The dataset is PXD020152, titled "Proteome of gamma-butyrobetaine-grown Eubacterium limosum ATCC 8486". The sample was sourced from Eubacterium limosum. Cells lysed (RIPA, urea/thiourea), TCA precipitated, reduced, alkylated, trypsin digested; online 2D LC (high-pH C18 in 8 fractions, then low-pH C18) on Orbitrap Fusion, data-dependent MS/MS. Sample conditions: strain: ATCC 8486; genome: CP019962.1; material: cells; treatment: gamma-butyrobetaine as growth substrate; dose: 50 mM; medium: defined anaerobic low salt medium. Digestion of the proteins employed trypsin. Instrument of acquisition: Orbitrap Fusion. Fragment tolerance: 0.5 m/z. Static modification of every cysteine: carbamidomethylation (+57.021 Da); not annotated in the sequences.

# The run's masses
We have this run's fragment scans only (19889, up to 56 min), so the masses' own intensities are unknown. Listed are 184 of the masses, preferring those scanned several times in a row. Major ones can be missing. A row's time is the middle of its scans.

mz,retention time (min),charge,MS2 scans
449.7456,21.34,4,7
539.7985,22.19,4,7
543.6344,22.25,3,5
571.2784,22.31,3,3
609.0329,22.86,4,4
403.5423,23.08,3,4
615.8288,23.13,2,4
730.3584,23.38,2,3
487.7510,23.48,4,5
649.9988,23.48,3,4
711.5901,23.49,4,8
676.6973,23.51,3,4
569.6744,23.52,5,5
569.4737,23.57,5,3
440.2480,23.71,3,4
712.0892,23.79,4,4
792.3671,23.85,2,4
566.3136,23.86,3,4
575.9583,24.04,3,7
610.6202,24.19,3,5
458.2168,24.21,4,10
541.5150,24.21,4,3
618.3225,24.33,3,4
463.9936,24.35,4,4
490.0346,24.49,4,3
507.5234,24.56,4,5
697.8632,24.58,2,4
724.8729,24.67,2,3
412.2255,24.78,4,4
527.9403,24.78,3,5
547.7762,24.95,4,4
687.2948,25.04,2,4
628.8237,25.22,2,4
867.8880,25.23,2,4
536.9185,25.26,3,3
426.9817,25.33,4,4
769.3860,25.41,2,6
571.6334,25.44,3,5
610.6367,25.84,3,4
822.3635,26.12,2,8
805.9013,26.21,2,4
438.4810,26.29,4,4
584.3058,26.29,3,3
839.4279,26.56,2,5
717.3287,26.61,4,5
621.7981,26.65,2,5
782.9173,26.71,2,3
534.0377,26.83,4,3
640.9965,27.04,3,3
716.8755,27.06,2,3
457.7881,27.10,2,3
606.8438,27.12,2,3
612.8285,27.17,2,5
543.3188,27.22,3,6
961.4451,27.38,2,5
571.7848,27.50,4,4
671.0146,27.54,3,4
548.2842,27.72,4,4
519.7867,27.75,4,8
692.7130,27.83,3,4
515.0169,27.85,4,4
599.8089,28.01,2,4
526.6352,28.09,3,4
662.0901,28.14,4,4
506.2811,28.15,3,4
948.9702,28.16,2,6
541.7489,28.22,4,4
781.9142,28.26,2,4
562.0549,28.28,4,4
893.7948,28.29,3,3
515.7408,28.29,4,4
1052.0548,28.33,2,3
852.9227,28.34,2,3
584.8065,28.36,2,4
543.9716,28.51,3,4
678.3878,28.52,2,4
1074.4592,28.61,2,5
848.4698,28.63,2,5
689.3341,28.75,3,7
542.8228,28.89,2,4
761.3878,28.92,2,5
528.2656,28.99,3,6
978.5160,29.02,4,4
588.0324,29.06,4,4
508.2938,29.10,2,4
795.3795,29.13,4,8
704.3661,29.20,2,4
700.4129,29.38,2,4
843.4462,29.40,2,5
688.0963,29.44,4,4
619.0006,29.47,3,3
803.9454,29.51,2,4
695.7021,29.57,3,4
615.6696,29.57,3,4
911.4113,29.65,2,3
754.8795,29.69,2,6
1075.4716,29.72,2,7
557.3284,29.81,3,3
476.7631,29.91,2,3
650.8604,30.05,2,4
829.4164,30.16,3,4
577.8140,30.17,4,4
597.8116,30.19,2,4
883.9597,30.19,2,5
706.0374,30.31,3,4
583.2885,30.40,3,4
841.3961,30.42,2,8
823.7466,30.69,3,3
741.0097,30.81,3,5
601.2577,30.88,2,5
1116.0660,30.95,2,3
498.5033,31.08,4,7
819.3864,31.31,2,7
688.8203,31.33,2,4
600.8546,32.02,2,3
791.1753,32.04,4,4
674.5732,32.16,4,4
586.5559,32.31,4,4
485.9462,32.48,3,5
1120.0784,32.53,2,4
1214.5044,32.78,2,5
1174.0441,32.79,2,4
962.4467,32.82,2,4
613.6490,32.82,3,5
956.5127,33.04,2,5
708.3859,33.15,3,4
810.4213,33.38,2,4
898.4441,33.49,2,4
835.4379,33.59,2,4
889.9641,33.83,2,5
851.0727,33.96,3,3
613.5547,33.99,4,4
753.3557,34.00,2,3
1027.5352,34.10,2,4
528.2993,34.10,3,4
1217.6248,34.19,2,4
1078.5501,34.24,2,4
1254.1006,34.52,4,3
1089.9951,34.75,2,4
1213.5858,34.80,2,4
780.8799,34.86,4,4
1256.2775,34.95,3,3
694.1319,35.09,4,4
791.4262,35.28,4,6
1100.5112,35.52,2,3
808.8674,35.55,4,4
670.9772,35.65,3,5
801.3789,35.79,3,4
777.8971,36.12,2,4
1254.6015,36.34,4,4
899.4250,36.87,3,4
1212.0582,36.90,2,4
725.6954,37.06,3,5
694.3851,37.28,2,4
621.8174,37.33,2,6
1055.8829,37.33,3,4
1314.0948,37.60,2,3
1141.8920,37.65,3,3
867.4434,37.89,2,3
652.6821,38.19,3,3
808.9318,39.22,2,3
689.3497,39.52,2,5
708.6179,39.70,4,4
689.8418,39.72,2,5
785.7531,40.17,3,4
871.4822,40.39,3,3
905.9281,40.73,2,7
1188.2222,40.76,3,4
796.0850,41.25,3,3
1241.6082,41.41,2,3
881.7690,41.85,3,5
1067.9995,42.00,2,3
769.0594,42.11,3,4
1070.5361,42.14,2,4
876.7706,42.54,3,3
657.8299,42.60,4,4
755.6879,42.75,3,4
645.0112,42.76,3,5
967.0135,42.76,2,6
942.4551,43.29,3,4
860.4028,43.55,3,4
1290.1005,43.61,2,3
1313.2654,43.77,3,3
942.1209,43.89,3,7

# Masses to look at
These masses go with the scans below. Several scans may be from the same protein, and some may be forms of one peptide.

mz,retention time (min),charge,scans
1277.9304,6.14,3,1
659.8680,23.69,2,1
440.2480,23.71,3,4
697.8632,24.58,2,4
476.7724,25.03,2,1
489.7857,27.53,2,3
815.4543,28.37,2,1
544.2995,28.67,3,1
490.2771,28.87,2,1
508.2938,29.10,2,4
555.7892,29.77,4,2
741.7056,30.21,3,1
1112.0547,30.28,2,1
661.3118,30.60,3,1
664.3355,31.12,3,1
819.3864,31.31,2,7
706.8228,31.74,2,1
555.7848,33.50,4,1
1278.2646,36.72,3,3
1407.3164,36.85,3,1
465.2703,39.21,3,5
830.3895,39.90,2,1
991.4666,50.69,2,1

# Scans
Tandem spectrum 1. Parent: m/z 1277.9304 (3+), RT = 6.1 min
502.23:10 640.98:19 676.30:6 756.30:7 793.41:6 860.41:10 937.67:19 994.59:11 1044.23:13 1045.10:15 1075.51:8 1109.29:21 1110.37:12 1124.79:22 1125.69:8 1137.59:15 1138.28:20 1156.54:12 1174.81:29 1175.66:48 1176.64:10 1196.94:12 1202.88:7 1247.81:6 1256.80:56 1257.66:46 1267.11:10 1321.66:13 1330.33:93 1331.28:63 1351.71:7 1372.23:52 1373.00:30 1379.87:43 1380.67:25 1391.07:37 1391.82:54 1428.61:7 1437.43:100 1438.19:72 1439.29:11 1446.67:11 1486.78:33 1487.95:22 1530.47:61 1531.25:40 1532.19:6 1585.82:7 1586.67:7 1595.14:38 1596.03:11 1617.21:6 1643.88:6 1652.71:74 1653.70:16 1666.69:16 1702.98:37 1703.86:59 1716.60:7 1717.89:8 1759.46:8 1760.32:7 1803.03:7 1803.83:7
Fragment assignments: y4 502.23 | y11++ 640.98 | y12 +A 1351.71 | y12++ 676.30 | y14 +SF 1585.82 | y14++ 793.41 | y16++ +CQ 937.67 | y19++ +CTL 1124.79 | y20++ +T 1174.81 | y21++ +Y 1256.80 | y22++ +F 1330.33 | y23++ +V 1379.87 | y26++ +SVD 1530.47 | y27++ +E 1595.14 | y28++ +D 1652.71 | y29++ +T 1702.98 | y30++ +L 1759.46 | y31++ +S 1803.03 | y21-H2O++ 1247.81 | b7-NH3 756.30 | b11-NH3 1156.54 | y7 or b8 860.41 | y24++ or b25++ 1437.43 | y25++ or b26++ 1486.78 | y14 isotope 1586.67
Ranked matches:
1. LNSLTDESVDVFYTCTLCQSFAPSHVCVVTPER, probability 99%
Protein: CO-methylating acetyl-CoA synthase (acsB, A0AAC9W319)

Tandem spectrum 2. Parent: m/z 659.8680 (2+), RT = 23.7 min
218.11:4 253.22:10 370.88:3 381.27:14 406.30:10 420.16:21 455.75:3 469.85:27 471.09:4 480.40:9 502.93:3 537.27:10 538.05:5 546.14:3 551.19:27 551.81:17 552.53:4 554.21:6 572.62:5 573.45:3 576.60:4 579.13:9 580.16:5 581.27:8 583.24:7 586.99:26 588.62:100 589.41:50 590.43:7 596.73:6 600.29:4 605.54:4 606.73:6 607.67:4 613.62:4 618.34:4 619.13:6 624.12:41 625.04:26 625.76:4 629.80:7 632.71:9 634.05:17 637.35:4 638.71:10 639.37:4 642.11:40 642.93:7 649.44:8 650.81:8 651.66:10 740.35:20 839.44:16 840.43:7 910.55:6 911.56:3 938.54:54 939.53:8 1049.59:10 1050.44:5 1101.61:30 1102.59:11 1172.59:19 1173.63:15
Fragment assignments: y2 +AK 218.11 | y3 +Y 381.27 | y4 +V 480.40 | y9 1049.59 | b4 554.21 | b6 +GE 740.35 | b7 +V 839.44 | b8 +V 938.54 | b8++ 469.85 | b9 +Y 1101.61 | b10 +A 1172.59 | b10++ 586.99 | b2-NH3 253.22 | b4-NH3 537.27 | a8 910.55 | p-H2O++ 650.81 | b7 isotope 840.43 | b8 isotope 939.53 | y9 isotope 1050.44 | b9 isotope 1102.59 | b10 isotope 1173.63
Ranked matches:
1. LRHFGEVVYAK, probability 99%
Protein: CO-methylating acetyl-CoA synthase (acsB, A0AAC9W319)

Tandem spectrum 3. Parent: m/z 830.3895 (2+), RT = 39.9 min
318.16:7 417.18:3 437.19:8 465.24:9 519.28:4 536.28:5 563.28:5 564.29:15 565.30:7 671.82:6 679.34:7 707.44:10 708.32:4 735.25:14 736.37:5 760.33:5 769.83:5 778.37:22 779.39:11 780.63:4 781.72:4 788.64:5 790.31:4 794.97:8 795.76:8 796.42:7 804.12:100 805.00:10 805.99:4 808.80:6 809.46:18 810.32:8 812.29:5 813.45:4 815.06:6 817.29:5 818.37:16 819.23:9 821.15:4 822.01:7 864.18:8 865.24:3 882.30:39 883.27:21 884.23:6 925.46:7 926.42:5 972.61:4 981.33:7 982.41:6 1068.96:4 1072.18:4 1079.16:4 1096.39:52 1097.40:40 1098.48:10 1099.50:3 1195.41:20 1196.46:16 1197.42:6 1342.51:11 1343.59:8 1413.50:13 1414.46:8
Fragment assignments: y4 563.28 | y6 +GD 735.25 | y7 +F 882.30 | y8 +V 981.33 | y9 +N[+0.9840] 1096.39 | y10 +V 1195.41 | y11 +F 1342.51 | y11++ 671.82 | y12 +A 1413.50 | y12++ 707.44 | b3 +VFA 318.16 | b4 +F 465.24 | b5 +V 564.29 | b6 +N[+0.9840] 679.34 | b7 +V 778.37 | b8 +F 925.46 | b9 +G 982.41 | b7-H2O 760.33 | a4 437.19 | a5 536.28 | b5 isotope 565.30 | y6 isotope 736.37 | b7 isotope 779.39 | y7 isotope 883.27 | b8 isotope 926.42 | y10 isotope 1196.46 | y11 isotope 1343.59 | y12 isotope 1414.46
Ranked matches:
1. VFAFVN[+0.9840]VFGDWDDK, probability 99%
Protein: CO-methylating acetyl-CoA synthase (acsB, A0AAC9W319)

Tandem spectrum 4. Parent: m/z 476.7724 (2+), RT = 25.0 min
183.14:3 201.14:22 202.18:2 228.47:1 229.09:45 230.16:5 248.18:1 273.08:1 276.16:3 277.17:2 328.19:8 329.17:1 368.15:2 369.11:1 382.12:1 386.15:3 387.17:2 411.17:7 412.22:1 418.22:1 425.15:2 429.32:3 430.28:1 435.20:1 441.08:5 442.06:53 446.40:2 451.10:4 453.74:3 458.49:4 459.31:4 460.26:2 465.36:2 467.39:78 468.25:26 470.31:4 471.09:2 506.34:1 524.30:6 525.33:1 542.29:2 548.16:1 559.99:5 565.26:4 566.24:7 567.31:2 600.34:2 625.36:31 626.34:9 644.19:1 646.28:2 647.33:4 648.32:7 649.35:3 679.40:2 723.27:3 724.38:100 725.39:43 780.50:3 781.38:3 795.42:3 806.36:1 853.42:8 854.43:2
Fragment assignments: y5 625.36 | y6 +V 724.38 | y7 +E 853.42 | b2 +VE 229.09 | b3 +V 328.19 | b4 +T 429.32 | b5 +I 542.29 | a2 201.14 | p-H2O++ 467.39 | b4 isotope 430.28 | y5 isotope 626.34 | y6 isotope 725.39 | y7 isotope 854.43
Ranked matches:
1. VEVTIYTK, probability 99%
Protein: CO-methylating acetyl-CoA synthase (acsB, A0AAC9W319)

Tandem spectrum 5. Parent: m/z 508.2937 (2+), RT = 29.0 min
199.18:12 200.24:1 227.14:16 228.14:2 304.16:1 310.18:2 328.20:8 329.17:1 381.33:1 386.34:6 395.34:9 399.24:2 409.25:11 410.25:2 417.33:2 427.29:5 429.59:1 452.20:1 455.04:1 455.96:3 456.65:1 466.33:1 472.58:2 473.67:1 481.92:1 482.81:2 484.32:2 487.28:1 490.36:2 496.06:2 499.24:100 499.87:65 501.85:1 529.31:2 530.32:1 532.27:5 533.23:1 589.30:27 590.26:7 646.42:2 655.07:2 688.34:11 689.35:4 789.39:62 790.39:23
Fragment assignments: y4 532.27 | y5 +G 589.30 | y6 +V 688.34 | y7 +T 789.39 | y7++ 395.34 | b2 +LL 227.14 | b3 +T 328.20 | b4 +V 427.29 | y7-H2O++ 386.34 | b4-H2O 409.25 | a2 199.18 | p-H2O++ 499.24 | b4-H2O isotope 410.25 | y4 isotope 533.23 | y5 isotope 590.26 | y6 isotope 689.35 | y7 isotope 790.39
Ranked matches:
1. LLTVGDLER, probability 99%
Protein: CO-methylating acetyl-CoA synthase (acsB, A0AAC9W319)

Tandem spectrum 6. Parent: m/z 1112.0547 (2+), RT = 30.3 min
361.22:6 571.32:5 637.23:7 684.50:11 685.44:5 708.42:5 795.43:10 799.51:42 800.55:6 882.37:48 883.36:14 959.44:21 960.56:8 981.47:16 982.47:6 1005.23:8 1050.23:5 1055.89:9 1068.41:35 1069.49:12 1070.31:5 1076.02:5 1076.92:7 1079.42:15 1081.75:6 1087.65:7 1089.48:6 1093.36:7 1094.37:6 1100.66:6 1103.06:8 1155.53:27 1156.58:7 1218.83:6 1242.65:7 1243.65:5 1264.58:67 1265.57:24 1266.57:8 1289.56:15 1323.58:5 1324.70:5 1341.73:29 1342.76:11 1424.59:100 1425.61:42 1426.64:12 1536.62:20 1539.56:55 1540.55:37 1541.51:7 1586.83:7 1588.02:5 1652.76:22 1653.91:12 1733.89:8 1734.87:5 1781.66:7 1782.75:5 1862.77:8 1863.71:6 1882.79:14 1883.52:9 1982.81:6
Fragment assignments: y3 +GER 361.22 | y5 +FE 637.23 | y6 +A 708.42 | y7 +S 795.43 | y8 +S 882.37 | y9 +V 981.47 | y10 +S 1068.41 | y12 +PV 1264.58 | y13 +C 1424.59 | y14 +D 1539.56 | y15 +I 1652.76 | y16 +E 1781.66 | y17 +T 1882.79 | y19++ +KV 1055.89 | b5 571.32 | b6 +I 684.50 | b7 +D 799.51 | b8 +C 959.44 | b10 +PV 1155.53 | b11 +S 1242.65 | b12 +V 1341.73 | b15 +SSA 1586.83 | b16 +F 1733.89 | b17 +E 1862.77 | b12-H2O 1323.58 | p-H2O++ 1103.06 | b6 isotope 685.44 | b7 isotope 800.55 | y8 isotope 883.36 | b8 isotope 960.56 | y9 isotope 982.47 | y10 isotope 1069.49 | b10 isotope 1156.58 | b11 isotope 1243.65 | y12 isotope 1265.57 | b12 isotope 1342.76 | y13 isotope 1425.61 | y14 isotope 1540.55 | b15 isotope 1588.02 | y15 isotope 1653.91 | b16 isotope 1734.87 | y16 isotope 1782.75 | b17 isotope 1863.71
Ranked matches:
1. IKVTEIDCPVSVSSAFEGER, probability 99%
Protein: CO-methylating acetyl-CoA synthase (acsB, A0AAC9W319)

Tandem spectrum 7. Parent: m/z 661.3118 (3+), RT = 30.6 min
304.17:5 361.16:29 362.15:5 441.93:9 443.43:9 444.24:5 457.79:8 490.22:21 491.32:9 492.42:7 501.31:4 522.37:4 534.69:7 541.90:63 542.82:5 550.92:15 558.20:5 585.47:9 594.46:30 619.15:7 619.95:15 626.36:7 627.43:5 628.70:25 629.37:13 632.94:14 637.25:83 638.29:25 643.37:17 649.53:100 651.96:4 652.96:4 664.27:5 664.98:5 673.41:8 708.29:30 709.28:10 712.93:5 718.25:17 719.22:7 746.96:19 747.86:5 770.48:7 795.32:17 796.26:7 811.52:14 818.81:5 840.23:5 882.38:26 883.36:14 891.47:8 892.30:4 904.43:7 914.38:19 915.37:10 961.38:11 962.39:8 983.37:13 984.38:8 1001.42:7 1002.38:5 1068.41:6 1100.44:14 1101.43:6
Relative to scan 6, the neutral mass is about 241.18 Da lighter. The peaks in common include that scan's y3, y5, y6, y7, y8 and y10. Shifted by that mass: that scan's b7 to 558.20 (b5 here), b8 to 718.25 (b6 here), b10 to 914.38 (b8 here), b11 to 1001.42 (b9 here), b12 to 1100.44 (b10 here).
Fragment assignments: y2 +ER 304.17 | y3 +G 361.16 | y4 +E 490.22 | y5 +F 637.25 | y6 +A 708.29 | y7 +S 795.32 | y8 +S 882.38 | y8++ 441.93 | y10 +SV 1068.41 | y10++ 534.69 | y12++ +PV 632.94 | y13++ +C 712.93 | y14++ +D 770.48 | y16++ +EI 891.47 | b5 558.20 | b6 +C 718.25 | b8 +PV 914.38 | b9 +S 1001.42 | b9++ 501.31 | b10 +V 1100.44 | b10++ 550.92 | b11++ +S 594.46 | b13++ +SA 673.41 | b14++ +F 746.96 | b15++ +E 811.52 | b17++ +GE 904.43 | y5-H2O 619.15 | b9-H2O 983.37 | b10-H2O++ 541.90 | b11-H2O++ 585.47 | b13-H2O++ 664.27 | y3 isotope 362.15 | y5 isotope 638.29 | y6 isotope 709.28 | b6 isotope 719.22 | y7 isotope 796.26 | y8 isotope 883.36 | b8 isotope 915.37 | b9-H2O isotope 984.38 | b9 isotope 1002.38 | b10 isotope 1101.43
Ranked matches:
1. VTEIDCPVSVSSAFEGER, probability 99%
Protein: CO-methylating acetyl-CoA synthase (acsB, A0AAC9W319)

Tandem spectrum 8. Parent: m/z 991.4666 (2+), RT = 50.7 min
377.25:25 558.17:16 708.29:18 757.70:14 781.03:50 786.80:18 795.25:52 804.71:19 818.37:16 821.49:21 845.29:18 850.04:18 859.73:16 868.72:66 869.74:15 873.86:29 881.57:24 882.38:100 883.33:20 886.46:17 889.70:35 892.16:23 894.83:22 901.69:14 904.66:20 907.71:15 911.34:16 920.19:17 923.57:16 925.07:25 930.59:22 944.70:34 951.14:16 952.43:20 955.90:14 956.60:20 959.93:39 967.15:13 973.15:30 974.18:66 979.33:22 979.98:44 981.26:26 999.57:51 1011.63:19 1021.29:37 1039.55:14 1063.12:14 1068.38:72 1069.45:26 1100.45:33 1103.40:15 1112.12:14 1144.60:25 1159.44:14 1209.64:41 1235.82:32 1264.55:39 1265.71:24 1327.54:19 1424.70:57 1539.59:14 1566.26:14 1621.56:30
The same neutral mass as scan 7, in a different charge state, but 20 min later. The peaks in common include scan 7's b5, b10, y6, y7, y8 and y10.
Fragment assignments: y6 708.29 | y7 +S 795.25 | y8 +S 882.38 | y9 +V 981.26 | y10 +S 1068.38 | y12 +PV 1264.55 | y13 +C 1424.70 | y14 +D 1539.59 | b5 558.17 | b10 1100.45 | b15 1621.56 | b13-H2O 1327.54 | a11 1159.44 | y8 isotope 883.33 | y10 isotope 1069.45 | y12 isotope 1265.71
Ranked matches:
1. VTEIDCPVSVSSAFEGER, probability 99%
Protein: CO-methylating acetyl-CoA synthase (acsB, A0AAC9W319)

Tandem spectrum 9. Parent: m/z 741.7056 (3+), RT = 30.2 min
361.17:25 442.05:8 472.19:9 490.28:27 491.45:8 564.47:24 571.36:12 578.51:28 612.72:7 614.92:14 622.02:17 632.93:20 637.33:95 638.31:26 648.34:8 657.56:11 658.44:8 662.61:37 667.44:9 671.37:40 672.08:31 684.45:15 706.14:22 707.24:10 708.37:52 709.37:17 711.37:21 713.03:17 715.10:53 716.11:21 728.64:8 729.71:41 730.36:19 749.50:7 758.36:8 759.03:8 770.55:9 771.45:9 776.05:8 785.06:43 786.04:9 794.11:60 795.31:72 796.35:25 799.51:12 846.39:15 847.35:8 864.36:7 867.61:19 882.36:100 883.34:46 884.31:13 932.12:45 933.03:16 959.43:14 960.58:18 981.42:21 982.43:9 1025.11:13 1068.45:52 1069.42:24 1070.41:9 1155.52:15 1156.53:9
Same neutral mass as scan 6, in a different charge state and at about the same time. The peaks in common include that scan's b10, y3, y5, y6, y7, y8, y9 and y10.
Fragment assignments: y3 +GER 361.17 | y4 +E 490.28 | y5 +F 637.33 | y6 +A 708.37 | y7 +S 795.31 | y8 +S 882.36 | y9 +V 981.42 | y10 +S 1068.45 | y12++ +PV 632.93 | y13++ +C 713.03 | y14++ +D 770.55 | b5 571.36 | b6 +I 684.45 | b7 +D 799.51 | b8 +C 959.43 | b10 +PV 1155.52 | b10++ 578.51 | b11++ +S 622.02 | b12++ +V 671.37 | b13++ +S 715.10 | b14++ +S 758.36 | b15++ +A 794.11 | b16++ +F 867.61 | b17++ +E 932.12 | b18++ +G 960.58 | b19++ +E 1025.11 | y4-H2O 472.19 | y8-H2O 864.36 | b11-H2O++ 612.72 | b14-H2O++ 749.50 | b15-H2O++ 785.06 | y4 isotope 491.45 | y5 isotope 638.31 | y6 isotope 709.37 | y7 isotope 796.35 | y8 isotope 883.34 | y9 isotope 982.43 | y10 isotope 1069.42 | b10 isotope 1156.53
Ranked matches:
1. IKVTEIDCPVSVSSAFEGER, probability 99%
Protein: CO-methylating acetyl-CoA synthase (acsB, A0AAC9W319)

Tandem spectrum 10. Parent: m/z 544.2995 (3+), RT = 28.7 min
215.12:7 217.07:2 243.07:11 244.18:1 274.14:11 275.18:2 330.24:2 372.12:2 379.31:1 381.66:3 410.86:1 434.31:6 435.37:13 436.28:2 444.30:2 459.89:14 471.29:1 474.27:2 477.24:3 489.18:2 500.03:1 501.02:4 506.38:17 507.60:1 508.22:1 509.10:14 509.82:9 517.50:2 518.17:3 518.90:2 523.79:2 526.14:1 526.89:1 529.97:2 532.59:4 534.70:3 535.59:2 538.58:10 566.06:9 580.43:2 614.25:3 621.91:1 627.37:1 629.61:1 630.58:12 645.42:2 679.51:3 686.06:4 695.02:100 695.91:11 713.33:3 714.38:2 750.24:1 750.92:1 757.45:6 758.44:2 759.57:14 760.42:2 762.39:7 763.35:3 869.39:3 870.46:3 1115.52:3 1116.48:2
Fragment assignments: y2 +VR 274.14 | y6 762.39 | y6++ 381.66 | y7++ +R 459.89 | y8++ +V 509.10 | y9++ +L 566.06 | y10++ +E 630.58 | y11++ +E 695.02 | y12++ +E 759.57 | b2 +LE 243.07 | b5 +EEL 614.25 | b6 +V 713.33 | b7 +R 869.39 | b7++ 435.37 | b11++ 679.51 | a2 215.12 | p-H2O+++ 538.58 | b6 isotope 714.38 | y6 isotope 763.35
Ranked matches:
1. LEEELVRPIYN[+0.9840]VR, probability 98%
Protein: CO-methylating acetyl-CoA synthase (acsB, A0AAC9W319)

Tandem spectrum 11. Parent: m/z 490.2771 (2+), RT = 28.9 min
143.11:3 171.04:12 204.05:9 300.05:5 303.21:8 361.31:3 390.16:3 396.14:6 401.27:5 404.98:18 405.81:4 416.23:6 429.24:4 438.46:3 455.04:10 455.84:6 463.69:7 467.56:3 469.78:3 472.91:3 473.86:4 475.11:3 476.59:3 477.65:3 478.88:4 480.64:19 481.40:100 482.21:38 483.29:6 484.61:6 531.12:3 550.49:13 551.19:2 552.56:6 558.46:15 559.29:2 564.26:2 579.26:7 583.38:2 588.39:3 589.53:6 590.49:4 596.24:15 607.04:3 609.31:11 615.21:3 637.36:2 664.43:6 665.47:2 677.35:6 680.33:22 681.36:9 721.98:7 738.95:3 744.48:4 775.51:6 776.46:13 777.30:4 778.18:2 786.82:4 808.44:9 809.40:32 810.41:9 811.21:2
Fragment assignments: y2 +GK 204.05 | y3 +V 303.21 | y4 +L 416.23 | y5 +Y 579.26 | y6 +T 680.33 | y7 +Q[+0.9840] 809.40 | b2 +GL 171.04 | b3 +Q[+0.9840] 300.05 | b4 +T 401.27 | b5 +Y 564.26 | b6 +L 677.35 | b7 +V 776.46 | a2 143.11 | p-H2O++ 481.40 | y6 isotope 681.36 | b7 isotope 777.30 | y7 isotope 810.41
Ranked matches:
1. GLQ[+0.9840]TYLVGK, probability 99%
Protein: CO-methylating acetyl-CoA synthase (acsB, A0AAC9W319)

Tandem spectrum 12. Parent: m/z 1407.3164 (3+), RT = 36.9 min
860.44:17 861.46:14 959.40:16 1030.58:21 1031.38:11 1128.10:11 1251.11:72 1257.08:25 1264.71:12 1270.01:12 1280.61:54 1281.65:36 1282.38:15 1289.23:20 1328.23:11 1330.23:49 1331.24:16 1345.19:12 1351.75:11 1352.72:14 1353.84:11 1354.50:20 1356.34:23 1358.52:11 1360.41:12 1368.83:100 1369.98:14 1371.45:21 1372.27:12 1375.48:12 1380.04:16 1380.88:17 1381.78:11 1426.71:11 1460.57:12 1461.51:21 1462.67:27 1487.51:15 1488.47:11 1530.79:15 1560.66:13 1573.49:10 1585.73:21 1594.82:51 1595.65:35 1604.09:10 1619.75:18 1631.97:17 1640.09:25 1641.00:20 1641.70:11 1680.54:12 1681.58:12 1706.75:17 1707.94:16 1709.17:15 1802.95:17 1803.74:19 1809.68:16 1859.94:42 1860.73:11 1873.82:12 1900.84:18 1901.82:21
Fragment assignments: y7 860.44 | y8 +V 959.40 | y11 +PSH 1280.61 | y12 +A 1351.75 | y14 +SF 1585.73 | y16 +CQ 1873.82 | y23++ 1380.04 | y27++ 1594.82 | y31++ 1802.95 | y32++ +N 1859.94 | b9 1030.58 | b13 1460.57 | b15 +VF 1706.75 | b31++ 1809.68 | y22++ or y34+++ 1330.23 | y11 isotope 1281.65 | b15 isotope 1707.94
Ranked matches:
1. DDRLNSLTDESVDVFYTCTLCQSFAPSHVCVVTPER selected as M+2, probability 85%
Protein: CO-methylating acetyl-CoA synthase (acsB, A0AAC9W319)

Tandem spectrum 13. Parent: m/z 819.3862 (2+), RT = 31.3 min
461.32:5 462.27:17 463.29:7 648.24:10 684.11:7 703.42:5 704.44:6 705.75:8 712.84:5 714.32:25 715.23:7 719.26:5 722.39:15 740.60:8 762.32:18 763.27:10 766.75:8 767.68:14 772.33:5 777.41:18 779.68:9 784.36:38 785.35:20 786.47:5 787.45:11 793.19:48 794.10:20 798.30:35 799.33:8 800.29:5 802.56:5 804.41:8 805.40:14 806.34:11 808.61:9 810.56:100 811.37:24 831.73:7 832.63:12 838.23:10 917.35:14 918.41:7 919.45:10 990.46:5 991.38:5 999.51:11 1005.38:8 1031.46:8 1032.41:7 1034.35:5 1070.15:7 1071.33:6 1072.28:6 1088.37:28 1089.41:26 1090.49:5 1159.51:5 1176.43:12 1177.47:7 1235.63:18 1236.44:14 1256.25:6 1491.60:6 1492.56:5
Fragment assignments: y3 +WEK 462.27 | y5 +GE 648.24 | y6 +A 719.26 | y8 +TP 917.35 | y9 +N 1031.46 | y10 +G 1088.37 | y11 +F 1235.63 | y13++ +IM 740.60 | y14++ +S 784.36 | b9 919.45 | b10 +A 990.46 | b12 +GE 1176.43 | b14 +WE 1491.60 | y7-H2O 798.30 | b7-H2O 703.42 | b8-H2O 804.41 | b8-NH3 805.40 | b12-NH3 1159.51 | p-H2O++ 810.56 | y3 isotope 463.29 | y8 isotope 918.41 | b12 isotope 1177.47 | y11 isotope 1236.44 | b14 isotope 1492.56
Ranked matches:
1. ASIMFGNTPAGEWEK, probability 99%
Protein: CO-methylating acetyl-CoA synthase (acsB, A0AAC9W319)

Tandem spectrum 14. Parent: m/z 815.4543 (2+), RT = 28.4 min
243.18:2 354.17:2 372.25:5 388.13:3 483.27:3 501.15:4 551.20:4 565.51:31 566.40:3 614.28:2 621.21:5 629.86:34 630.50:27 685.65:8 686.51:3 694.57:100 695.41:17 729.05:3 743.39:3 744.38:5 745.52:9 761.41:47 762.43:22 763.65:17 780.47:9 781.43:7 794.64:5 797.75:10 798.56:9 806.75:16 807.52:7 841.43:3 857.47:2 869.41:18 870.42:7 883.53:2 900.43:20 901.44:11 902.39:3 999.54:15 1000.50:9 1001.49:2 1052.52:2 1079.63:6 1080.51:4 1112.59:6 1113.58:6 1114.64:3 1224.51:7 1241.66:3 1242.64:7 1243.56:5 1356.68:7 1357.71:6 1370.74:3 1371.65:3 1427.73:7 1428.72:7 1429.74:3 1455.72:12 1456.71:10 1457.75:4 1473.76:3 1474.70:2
Against scan 10, the neutral mass is about 0.98 Da lighter. The peaks in common include that scan's b2, b5, b7 and y11++.
Fragment assignments: y3 +NVR 388.13 | y4 +Y 551.20 | y6 +PI 761.41 | y9++ +LVR 565.51 | y10++ +E 629.86 | y11++ +E 694.57 | b2 +LE 243.18 | b3 +E 372.25 | b4 +E 501.15 | b5 +L 614.28 | b7 +VR 869.41 | b9 +PI 1079.63 | b10 +Y 1242.64 | b11 +N 1356.68 | b12 +V 1455.72 | y6-H2O 743.39 | y6-NH3 744.38 | y7-NH3 900.43 | y8-NH3 999.54 | y9-NH3 1112.59 | y10-NH3 1241.66 | y11-NH3 1370.74 | y11-H2O++ 685.65 | b3-H2O 354.17 | b4-H2O 483.27 | a7 841.43 | a12 1427.73 | p-H2O++ 806.75 | y6 isotope 762.43 | b7 isotope 870.42 | y7-NH3 isotope 901.44 | y8-NH3 isotope 1000.50 | b9 isotope 1080.51 | b10 isotope 1243.56 | b11 isotope 1357.71 | y11-NH3 isotope 1371.65 | b12 isotope 1456.71
Ranked matches:
1. LEEELVRPIYNVR, probability 99%
Protein: CO-methylating acetyl-CoA synthase (acsB, A0AAC9W319)

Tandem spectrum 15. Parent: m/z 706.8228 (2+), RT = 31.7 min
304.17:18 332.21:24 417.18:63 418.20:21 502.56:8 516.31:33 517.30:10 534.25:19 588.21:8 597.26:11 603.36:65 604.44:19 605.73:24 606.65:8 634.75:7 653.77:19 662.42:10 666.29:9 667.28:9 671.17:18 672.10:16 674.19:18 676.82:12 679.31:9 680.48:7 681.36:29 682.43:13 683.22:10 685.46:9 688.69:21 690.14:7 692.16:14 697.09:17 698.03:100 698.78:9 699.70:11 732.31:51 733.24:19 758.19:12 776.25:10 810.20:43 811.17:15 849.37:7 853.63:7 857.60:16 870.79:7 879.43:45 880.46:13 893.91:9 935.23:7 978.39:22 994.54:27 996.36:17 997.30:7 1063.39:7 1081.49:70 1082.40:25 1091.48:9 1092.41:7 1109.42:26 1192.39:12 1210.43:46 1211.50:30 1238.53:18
Fragment assignments: y3 +LER 417.18 | y4 +V 516.31 | y5 +S 603.36 | y6 +E 732.31 | y7 +F 879.43 | y8 +D 994.54 | y9 +S 1081.49 | y10 +Q[+0.9840] 1210.43 | y10++ 605.73 | b3 +AMQ[+0.9840] 332.21 | b5 +SD 534.25 | b6 +F 681.36 | b7 +E 810.20 | b9 +SV 996.36 | b10 +L 1109.42 | b11 +E 1238.53 | y9-H2O 1063.39 | b9-H2O 978.39 | b10-H2O 1091.48 | y2 or a3 304.17 | p-H2O++ 698.03 | y3 isotope 418.20 | y4 isotope 517.30 | y5 isotope 604.44 | b6 isotope 682.43 | y6 isotope 733.24 | b7 isotope 811.17 | y7 isotope 880.46 | b9 isotope 997.30 | y9 isotope 1082.40 | y10 isotope 1211.50
Ranked matches:
1. AMQ[+0.9840]SDFESVLER, probability 99%
Protein: CO-methylating acetyl-CoA synthase (acsB, A0AAC9W319)

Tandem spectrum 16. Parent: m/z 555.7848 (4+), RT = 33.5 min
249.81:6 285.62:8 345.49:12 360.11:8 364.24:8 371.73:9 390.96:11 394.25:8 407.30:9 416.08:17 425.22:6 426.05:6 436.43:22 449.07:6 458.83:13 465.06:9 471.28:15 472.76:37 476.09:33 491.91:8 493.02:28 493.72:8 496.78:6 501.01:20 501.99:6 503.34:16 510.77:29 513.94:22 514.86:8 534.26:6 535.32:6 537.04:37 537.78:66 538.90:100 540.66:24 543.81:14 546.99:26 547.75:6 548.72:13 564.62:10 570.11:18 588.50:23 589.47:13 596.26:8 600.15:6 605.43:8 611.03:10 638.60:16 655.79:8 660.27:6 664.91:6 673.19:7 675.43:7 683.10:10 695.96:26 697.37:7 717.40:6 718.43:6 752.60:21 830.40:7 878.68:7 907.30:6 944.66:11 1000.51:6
Fragment assignments: y3 +GQR 360.11 | y5 +HV 596.26 | y6++ +M 364.24 | y8++ +GS 436.43 | y9 +E 1000.51 | y9++ 501.01 | y12++ +NYI 695.96 | y13++ +L 752.60 | b3 +RLH 407.30 | b4++ +Y 285.62 | b5 +F 717.40 | b6 +L 830.40 | b6++ 416.08 | b7 +N 944.66 | b7++ 472.76 | b9++ +YI 611.03 | b10++ +E 675.43 | y9-H2O++ 491.91
Ranked matches:
1. RLHYFLNYIEGSMHVGQR, probability 99%
Protein: CO-methylating acetyl-CoA synthase (acsB, A0AAC9W319)

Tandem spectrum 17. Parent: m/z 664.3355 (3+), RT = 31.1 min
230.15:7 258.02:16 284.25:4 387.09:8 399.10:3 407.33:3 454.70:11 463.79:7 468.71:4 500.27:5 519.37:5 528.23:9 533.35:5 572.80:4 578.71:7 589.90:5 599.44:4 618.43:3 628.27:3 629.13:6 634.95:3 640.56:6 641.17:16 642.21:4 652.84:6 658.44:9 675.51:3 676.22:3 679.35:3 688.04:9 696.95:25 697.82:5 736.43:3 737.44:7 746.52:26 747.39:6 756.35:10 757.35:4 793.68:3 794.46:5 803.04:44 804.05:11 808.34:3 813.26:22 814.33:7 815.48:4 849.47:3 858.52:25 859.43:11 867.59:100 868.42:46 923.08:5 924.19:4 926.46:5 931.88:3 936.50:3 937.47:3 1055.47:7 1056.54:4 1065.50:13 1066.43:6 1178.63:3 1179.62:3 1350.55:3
Fragment assignments: y2 +HK 284.25 | y3 +D 399.10 | y4 +E 528.23 | y5 +I 641.17 | y6 +D 756.35 | y7 +G 813.26 | y8 +L 926.46 | y8++ 463.79 | y9 +E 1055.47 | y11++ +TV 628.27 | y12++ +H 696.95 | y13++ +V 746.52 | y14++ +L 803.04 | y15++ +E 867.59 | b2 +AW 258.02 | b3 +E 387.09 | b4 +L 500.27 | b6 +VH 736.43 | b8 +TV 936.50 | b8++ 468.71 | b9 +E 1065.50 | b9++ 533.35 | b10 +L 1178.63 | b10++ 589.90 | b11++ +G 618.43 | b12 +D 1350.55 | b16++ 923.08 | y8-H2O++ 454.70 | y12-H2O++ 688.04 | y15-H2O++ 858.52 | a2 230.15 | p-H2O+++ 658.44 | y5 isotope 642.21 | y6 isotope 757.35 | y7 isotope 814.33 | y9 isotope 1056.54 | b9 isotope 1066.43
Ranked matches:
1. AWELVHTVELGDIEDHK, probability 99%
Protein: CO-methylating acetyl-CoA synthase (acsB, A0AAC9W319)

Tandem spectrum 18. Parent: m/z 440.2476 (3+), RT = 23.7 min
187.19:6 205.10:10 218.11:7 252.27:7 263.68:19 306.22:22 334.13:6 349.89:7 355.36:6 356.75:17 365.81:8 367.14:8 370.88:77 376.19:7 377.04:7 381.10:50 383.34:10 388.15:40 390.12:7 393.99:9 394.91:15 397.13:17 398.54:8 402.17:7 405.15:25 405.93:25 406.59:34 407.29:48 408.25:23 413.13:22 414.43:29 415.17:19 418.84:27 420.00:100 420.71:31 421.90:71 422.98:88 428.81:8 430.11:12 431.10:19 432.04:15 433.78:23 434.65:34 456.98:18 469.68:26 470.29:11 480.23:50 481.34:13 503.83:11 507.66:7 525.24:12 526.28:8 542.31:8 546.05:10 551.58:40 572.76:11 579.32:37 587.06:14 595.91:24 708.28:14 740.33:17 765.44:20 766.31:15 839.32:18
Same neutral mass as scan 2, in a different charge state and at about the same time. The peaks in common include that scan's b6, b8++, b10++, y2, y3 and y4.
Fragment assignments: y2 +AK 218.11 | y3 +Y 381.10 | y4 +V 480.23 | y5 +V 579.32 | y6 +E 708.28 | y7 +G 765.44 | y7++ 383.34 | y8++ +F 456.98 | y9++ +H 525.24 | b3 +LRH 407.29 | b5++ +FG 306.22 | b6 +E 740.33 | b6++ 370.88 | b7++ +V 420.00 | b8++ +V 469.68 | b9++ +Y 551.58 | b10++ +A 587.06 | b2-H2O 252.27 | b3-NH3 390.12 | b9-H2O++ 542.31 | y4 isotope 481.34
Ranked matches:
1. LRHFGEVVYAK, probability 99%
Protein: CO-methylating acetyl-CoA synthase (acsB, A0AAC9W319)

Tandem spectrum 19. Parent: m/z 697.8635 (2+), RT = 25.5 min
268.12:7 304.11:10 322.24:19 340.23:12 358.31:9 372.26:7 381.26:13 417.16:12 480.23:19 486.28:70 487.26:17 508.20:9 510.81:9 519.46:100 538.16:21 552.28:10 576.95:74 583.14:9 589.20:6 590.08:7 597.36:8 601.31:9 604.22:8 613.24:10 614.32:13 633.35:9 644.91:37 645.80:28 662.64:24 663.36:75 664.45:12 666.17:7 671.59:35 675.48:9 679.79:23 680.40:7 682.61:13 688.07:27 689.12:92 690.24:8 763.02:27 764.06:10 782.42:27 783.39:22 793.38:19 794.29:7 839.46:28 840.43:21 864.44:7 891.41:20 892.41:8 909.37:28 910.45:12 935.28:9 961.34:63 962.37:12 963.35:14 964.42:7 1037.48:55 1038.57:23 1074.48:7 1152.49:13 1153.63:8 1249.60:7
Fragment assignments: y4 486.28 | y5 +Q 614.32 | y7 +PA 782.42 | y8 +G 839.46 | y10 +PT 1037.48 | y10++ 519.46 | y11 +D 1152.49 | y11++ 576.95 | y12++ +L 633.35 | b6 613.24 | b9 +PAQ 909.37 | y3-NH3 372.26 | y5-NH3 597.36 | b3-H2O 340.23 | b5-H2O 538.16 | b9-H2O 891.41 | p-H2O++ 689.12 | y4 isotope 487.26 | b9 isotope 910.45 | y10 isotope 1038.57 | y11 isotope 1153.63
Ranked matches:
1. ELDPTGPAQPIEK, probability 99%
Protein: CO-methylating acetyl-CoA synthase (acsB, A0AAC9W319)

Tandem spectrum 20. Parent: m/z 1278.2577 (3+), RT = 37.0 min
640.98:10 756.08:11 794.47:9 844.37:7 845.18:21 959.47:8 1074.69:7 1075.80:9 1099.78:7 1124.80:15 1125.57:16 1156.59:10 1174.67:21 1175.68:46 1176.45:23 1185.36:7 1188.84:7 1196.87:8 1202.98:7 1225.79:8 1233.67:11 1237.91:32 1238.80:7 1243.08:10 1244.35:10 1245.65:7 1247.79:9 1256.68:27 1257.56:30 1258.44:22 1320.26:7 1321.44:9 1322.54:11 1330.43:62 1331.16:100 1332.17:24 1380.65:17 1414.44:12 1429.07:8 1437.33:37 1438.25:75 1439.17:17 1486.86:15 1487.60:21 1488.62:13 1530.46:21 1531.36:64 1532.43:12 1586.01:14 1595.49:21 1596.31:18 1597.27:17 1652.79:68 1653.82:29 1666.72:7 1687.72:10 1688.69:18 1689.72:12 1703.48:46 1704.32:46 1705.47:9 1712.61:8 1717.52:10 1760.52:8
Fragment assignments: y11++ 640.98 | y20++ 1175.68 | y21++ +Y 1257.56 | y22++ +F 1330.43 | y27++ 1595.49 | y28++ +D 1652.79 | y29++ +T 1703.48 | b10 1074.69 | b29++ 1666.72 | b11-NH3 1156.59 | b19++ or y19++ 1124.80 | y24++ or b25++ 1437.33 | y25++ or b26++ 1487.60
Ranked matches:
1. LNSLTDESVDVFYTCTLCQ[+0.9840]SFAPSHVCVVTPER, probability 30%
2. LN[+0.9840]SLTDESVDVFYTCTLCQSFAPSHVCVVTPER, probability 10%
Protein: CO-methylating acetyl-CoA synthase (acsB, A0AAC9W319), if the peptide is right

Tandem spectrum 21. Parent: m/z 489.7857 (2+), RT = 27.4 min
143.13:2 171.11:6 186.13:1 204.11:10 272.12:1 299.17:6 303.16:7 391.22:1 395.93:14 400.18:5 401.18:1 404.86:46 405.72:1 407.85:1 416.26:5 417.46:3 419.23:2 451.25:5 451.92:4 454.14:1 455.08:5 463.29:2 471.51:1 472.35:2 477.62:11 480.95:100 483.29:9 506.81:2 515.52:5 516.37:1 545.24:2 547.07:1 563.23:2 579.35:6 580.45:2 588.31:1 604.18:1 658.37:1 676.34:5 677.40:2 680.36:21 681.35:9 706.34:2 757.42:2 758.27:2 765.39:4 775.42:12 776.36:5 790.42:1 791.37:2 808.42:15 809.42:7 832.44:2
Compared with scan 11, the neutral mass is about 0.98 Da lighter. The peaks in common include that scan's b2, y2, y3, y4, y5 and y6.
Fragment assignments: y2 +GK 204.11 | y3 +V 303.16 | y4 +L 416.26 | y5 +Y 579.35 | y6 +T 680.36 | y7 +Q 808.42 | y7++ 404.86 | b2 +GL 171.11 | b3 +Q 299.17 | b4 +T 400.18 | b5 +Y 563.23 | b6 +L 676.34 | b7 +V 775.42 | y7-H2O++ 395.93 | a2 143.13 | p-H2O++ 480.95 | b4 isotope 401.18 | y5 isotope 580.45 | b6 isotope 677.40 | y6 isotope 681.35 | b7 isotope 776.36 | y7 isotope 809.42
Ranked matches:
1. GLQTYLVGK, probability 99%
Protein: CO-methylating acetyl-CoA synthase (acsB, A0AAC9W319)

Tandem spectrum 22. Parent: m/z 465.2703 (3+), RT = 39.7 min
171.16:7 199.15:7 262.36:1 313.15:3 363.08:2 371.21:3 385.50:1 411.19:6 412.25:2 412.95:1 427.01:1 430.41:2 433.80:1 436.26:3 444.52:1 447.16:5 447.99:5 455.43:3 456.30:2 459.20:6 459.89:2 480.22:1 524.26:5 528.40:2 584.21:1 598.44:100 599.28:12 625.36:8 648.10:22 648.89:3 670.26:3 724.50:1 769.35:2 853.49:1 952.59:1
Relative to scan 4, this peptide measures about 441.26 Da heavier. The peaks in common include scan 4's y5. Moved by the same mass: that scan's b2 to 670.26 (b6 here), b3 to 769.35 (b7 here).
Fragment assignments: y3 +YTK 411.19 | y5 +TI 625.36 | y5++ 313.15 | y8 +VEV 952.59 | y10++ +DK 598.44 | y11++ +V 648.10 | b2 +VV 199.15 | b6 670.26 | b7 +V 769.35 | a2 171.16 | p-H2O+++ 459.20 | y3 isotope 412.25
Ranked matches:
1. VVDKVEVTIYTK, probability 99%
Protein: CO-methylating acetyl-CoA synthase (acsB, A0AAC9W319)

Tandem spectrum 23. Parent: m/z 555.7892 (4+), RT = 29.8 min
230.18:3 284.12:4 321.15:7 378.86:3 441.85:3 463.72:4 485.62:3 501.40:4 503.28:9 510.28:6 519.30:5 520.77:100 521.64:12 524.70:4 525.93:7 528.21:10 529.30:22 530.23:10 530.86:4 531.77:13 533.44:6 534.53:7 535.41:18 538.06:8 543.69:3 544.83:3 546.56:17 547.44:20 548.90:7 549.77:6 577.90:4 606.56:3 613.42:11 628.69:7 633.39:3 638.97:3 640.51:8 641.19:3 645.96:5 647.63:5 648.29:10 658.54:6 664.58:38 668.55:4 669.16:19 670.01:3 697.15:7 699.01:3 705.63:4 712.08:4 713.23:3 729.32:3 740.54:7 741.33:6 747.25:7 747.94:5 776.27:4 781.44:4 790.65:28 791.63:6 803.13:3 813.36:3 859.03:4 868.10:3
Compared with scan 17, the neutral mass is about 229.14 Da heavier. Shared peaks include that scan's y4 and y7. Moved by the same mass, divided by the ion's charge: that scan's b4 to 729.32 (b6 here), b9++ to 648.29 (b11++ here).
Fragment assignments: y4 528.21 | y7 +GDI 813.36 | y17+++ 664.58 | b2 +TK 230.18 | b6 729.32 | b11++ 648.29 | b14++ +LGD 790.65
Ranked matches:
1. TKAWELVHTVELGDIEDHK, probability 99%
Protein: CO-methylating acetyl-CoA synthase (acsB, A0AAC9W319)

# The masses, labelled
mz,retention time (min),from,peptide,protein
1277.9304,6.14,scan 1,LNSLTDESVDVFYTCTLCQSFAPSHVCVVTPER,acsB
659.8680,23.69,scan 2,LRHFGEVVYAK,acsB
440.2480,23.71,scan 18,LRHFGEVVYAK,acsB
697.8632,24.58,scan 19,ELDPTGPAQPIEK,acsB
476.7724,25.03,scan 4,VEVTIYTK,acsB
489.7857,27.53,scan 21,GLQTYLVGK,acsB
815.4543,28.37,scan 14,LEEELVRPIYNVR,acsB
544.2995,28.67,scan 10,LEEELVRPIYN[+0.9840]VR,acsB
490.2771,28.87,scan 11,GLQ[+0.9840]TYLVGK,acsB
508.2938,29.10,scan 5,LLTVGDLER,acsB
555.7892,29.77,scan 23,TKAWELVHTVELGDIEDHK,acsB
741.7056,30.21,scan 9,IKVTEIDCPVSVSSAFEGER,acsB
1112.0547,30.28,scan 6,IKVTEIDCPVSVSSAFEGER,acsB
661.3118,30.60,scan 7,VTEIDCPVSVSSAFEGER,acsB
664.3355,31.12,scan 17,AWELVHTVELGDIEDHK,acsB
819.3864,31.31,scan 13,ASIMFGNTPAGEWEK,acsB
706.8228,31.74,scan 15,AMQ[+0.9840]SDFESVLER,acsB
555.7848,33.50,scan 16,RLHYFLNYIEGSMHVGQR,acsB
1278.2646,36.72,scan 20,LNSLTDESVDVFYTCTLCQ[+0.9840]SFAPSHVCVVTPER (only a guess),"acsB, if the peptide is right"
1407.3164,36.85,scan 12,DDRLNSLTDESVDVFYTCTLCQSFAPSHVCVVTPER selected as M+2,acsB
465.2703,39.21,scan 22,VVDKVEVTIYTK,acsB
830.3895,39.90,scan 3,VFAFVN[+0.9840]VFGDWDDK,acsB
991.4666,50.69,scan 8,VTEIDCPVSVSSAFEGER,acsB

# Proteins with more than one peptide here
- Scans 1, 2, 3, 4, 5, 6, 7, 8, 9, 10, 11, 12, 13, 14, 15, 16, 17, 18, 19, 21, 22 and 23: 17 peptides of CO-methylating acetyl-CoA synthase (acsB, A0AAC9W319). These scans cover residues 60-68, 163-171, 209-223, 232-245, 294-313, 328-346, 379-408, 426-436, 444-455, 462-510 and 527-539 of its 715 residues. Scan 20 may belong here too.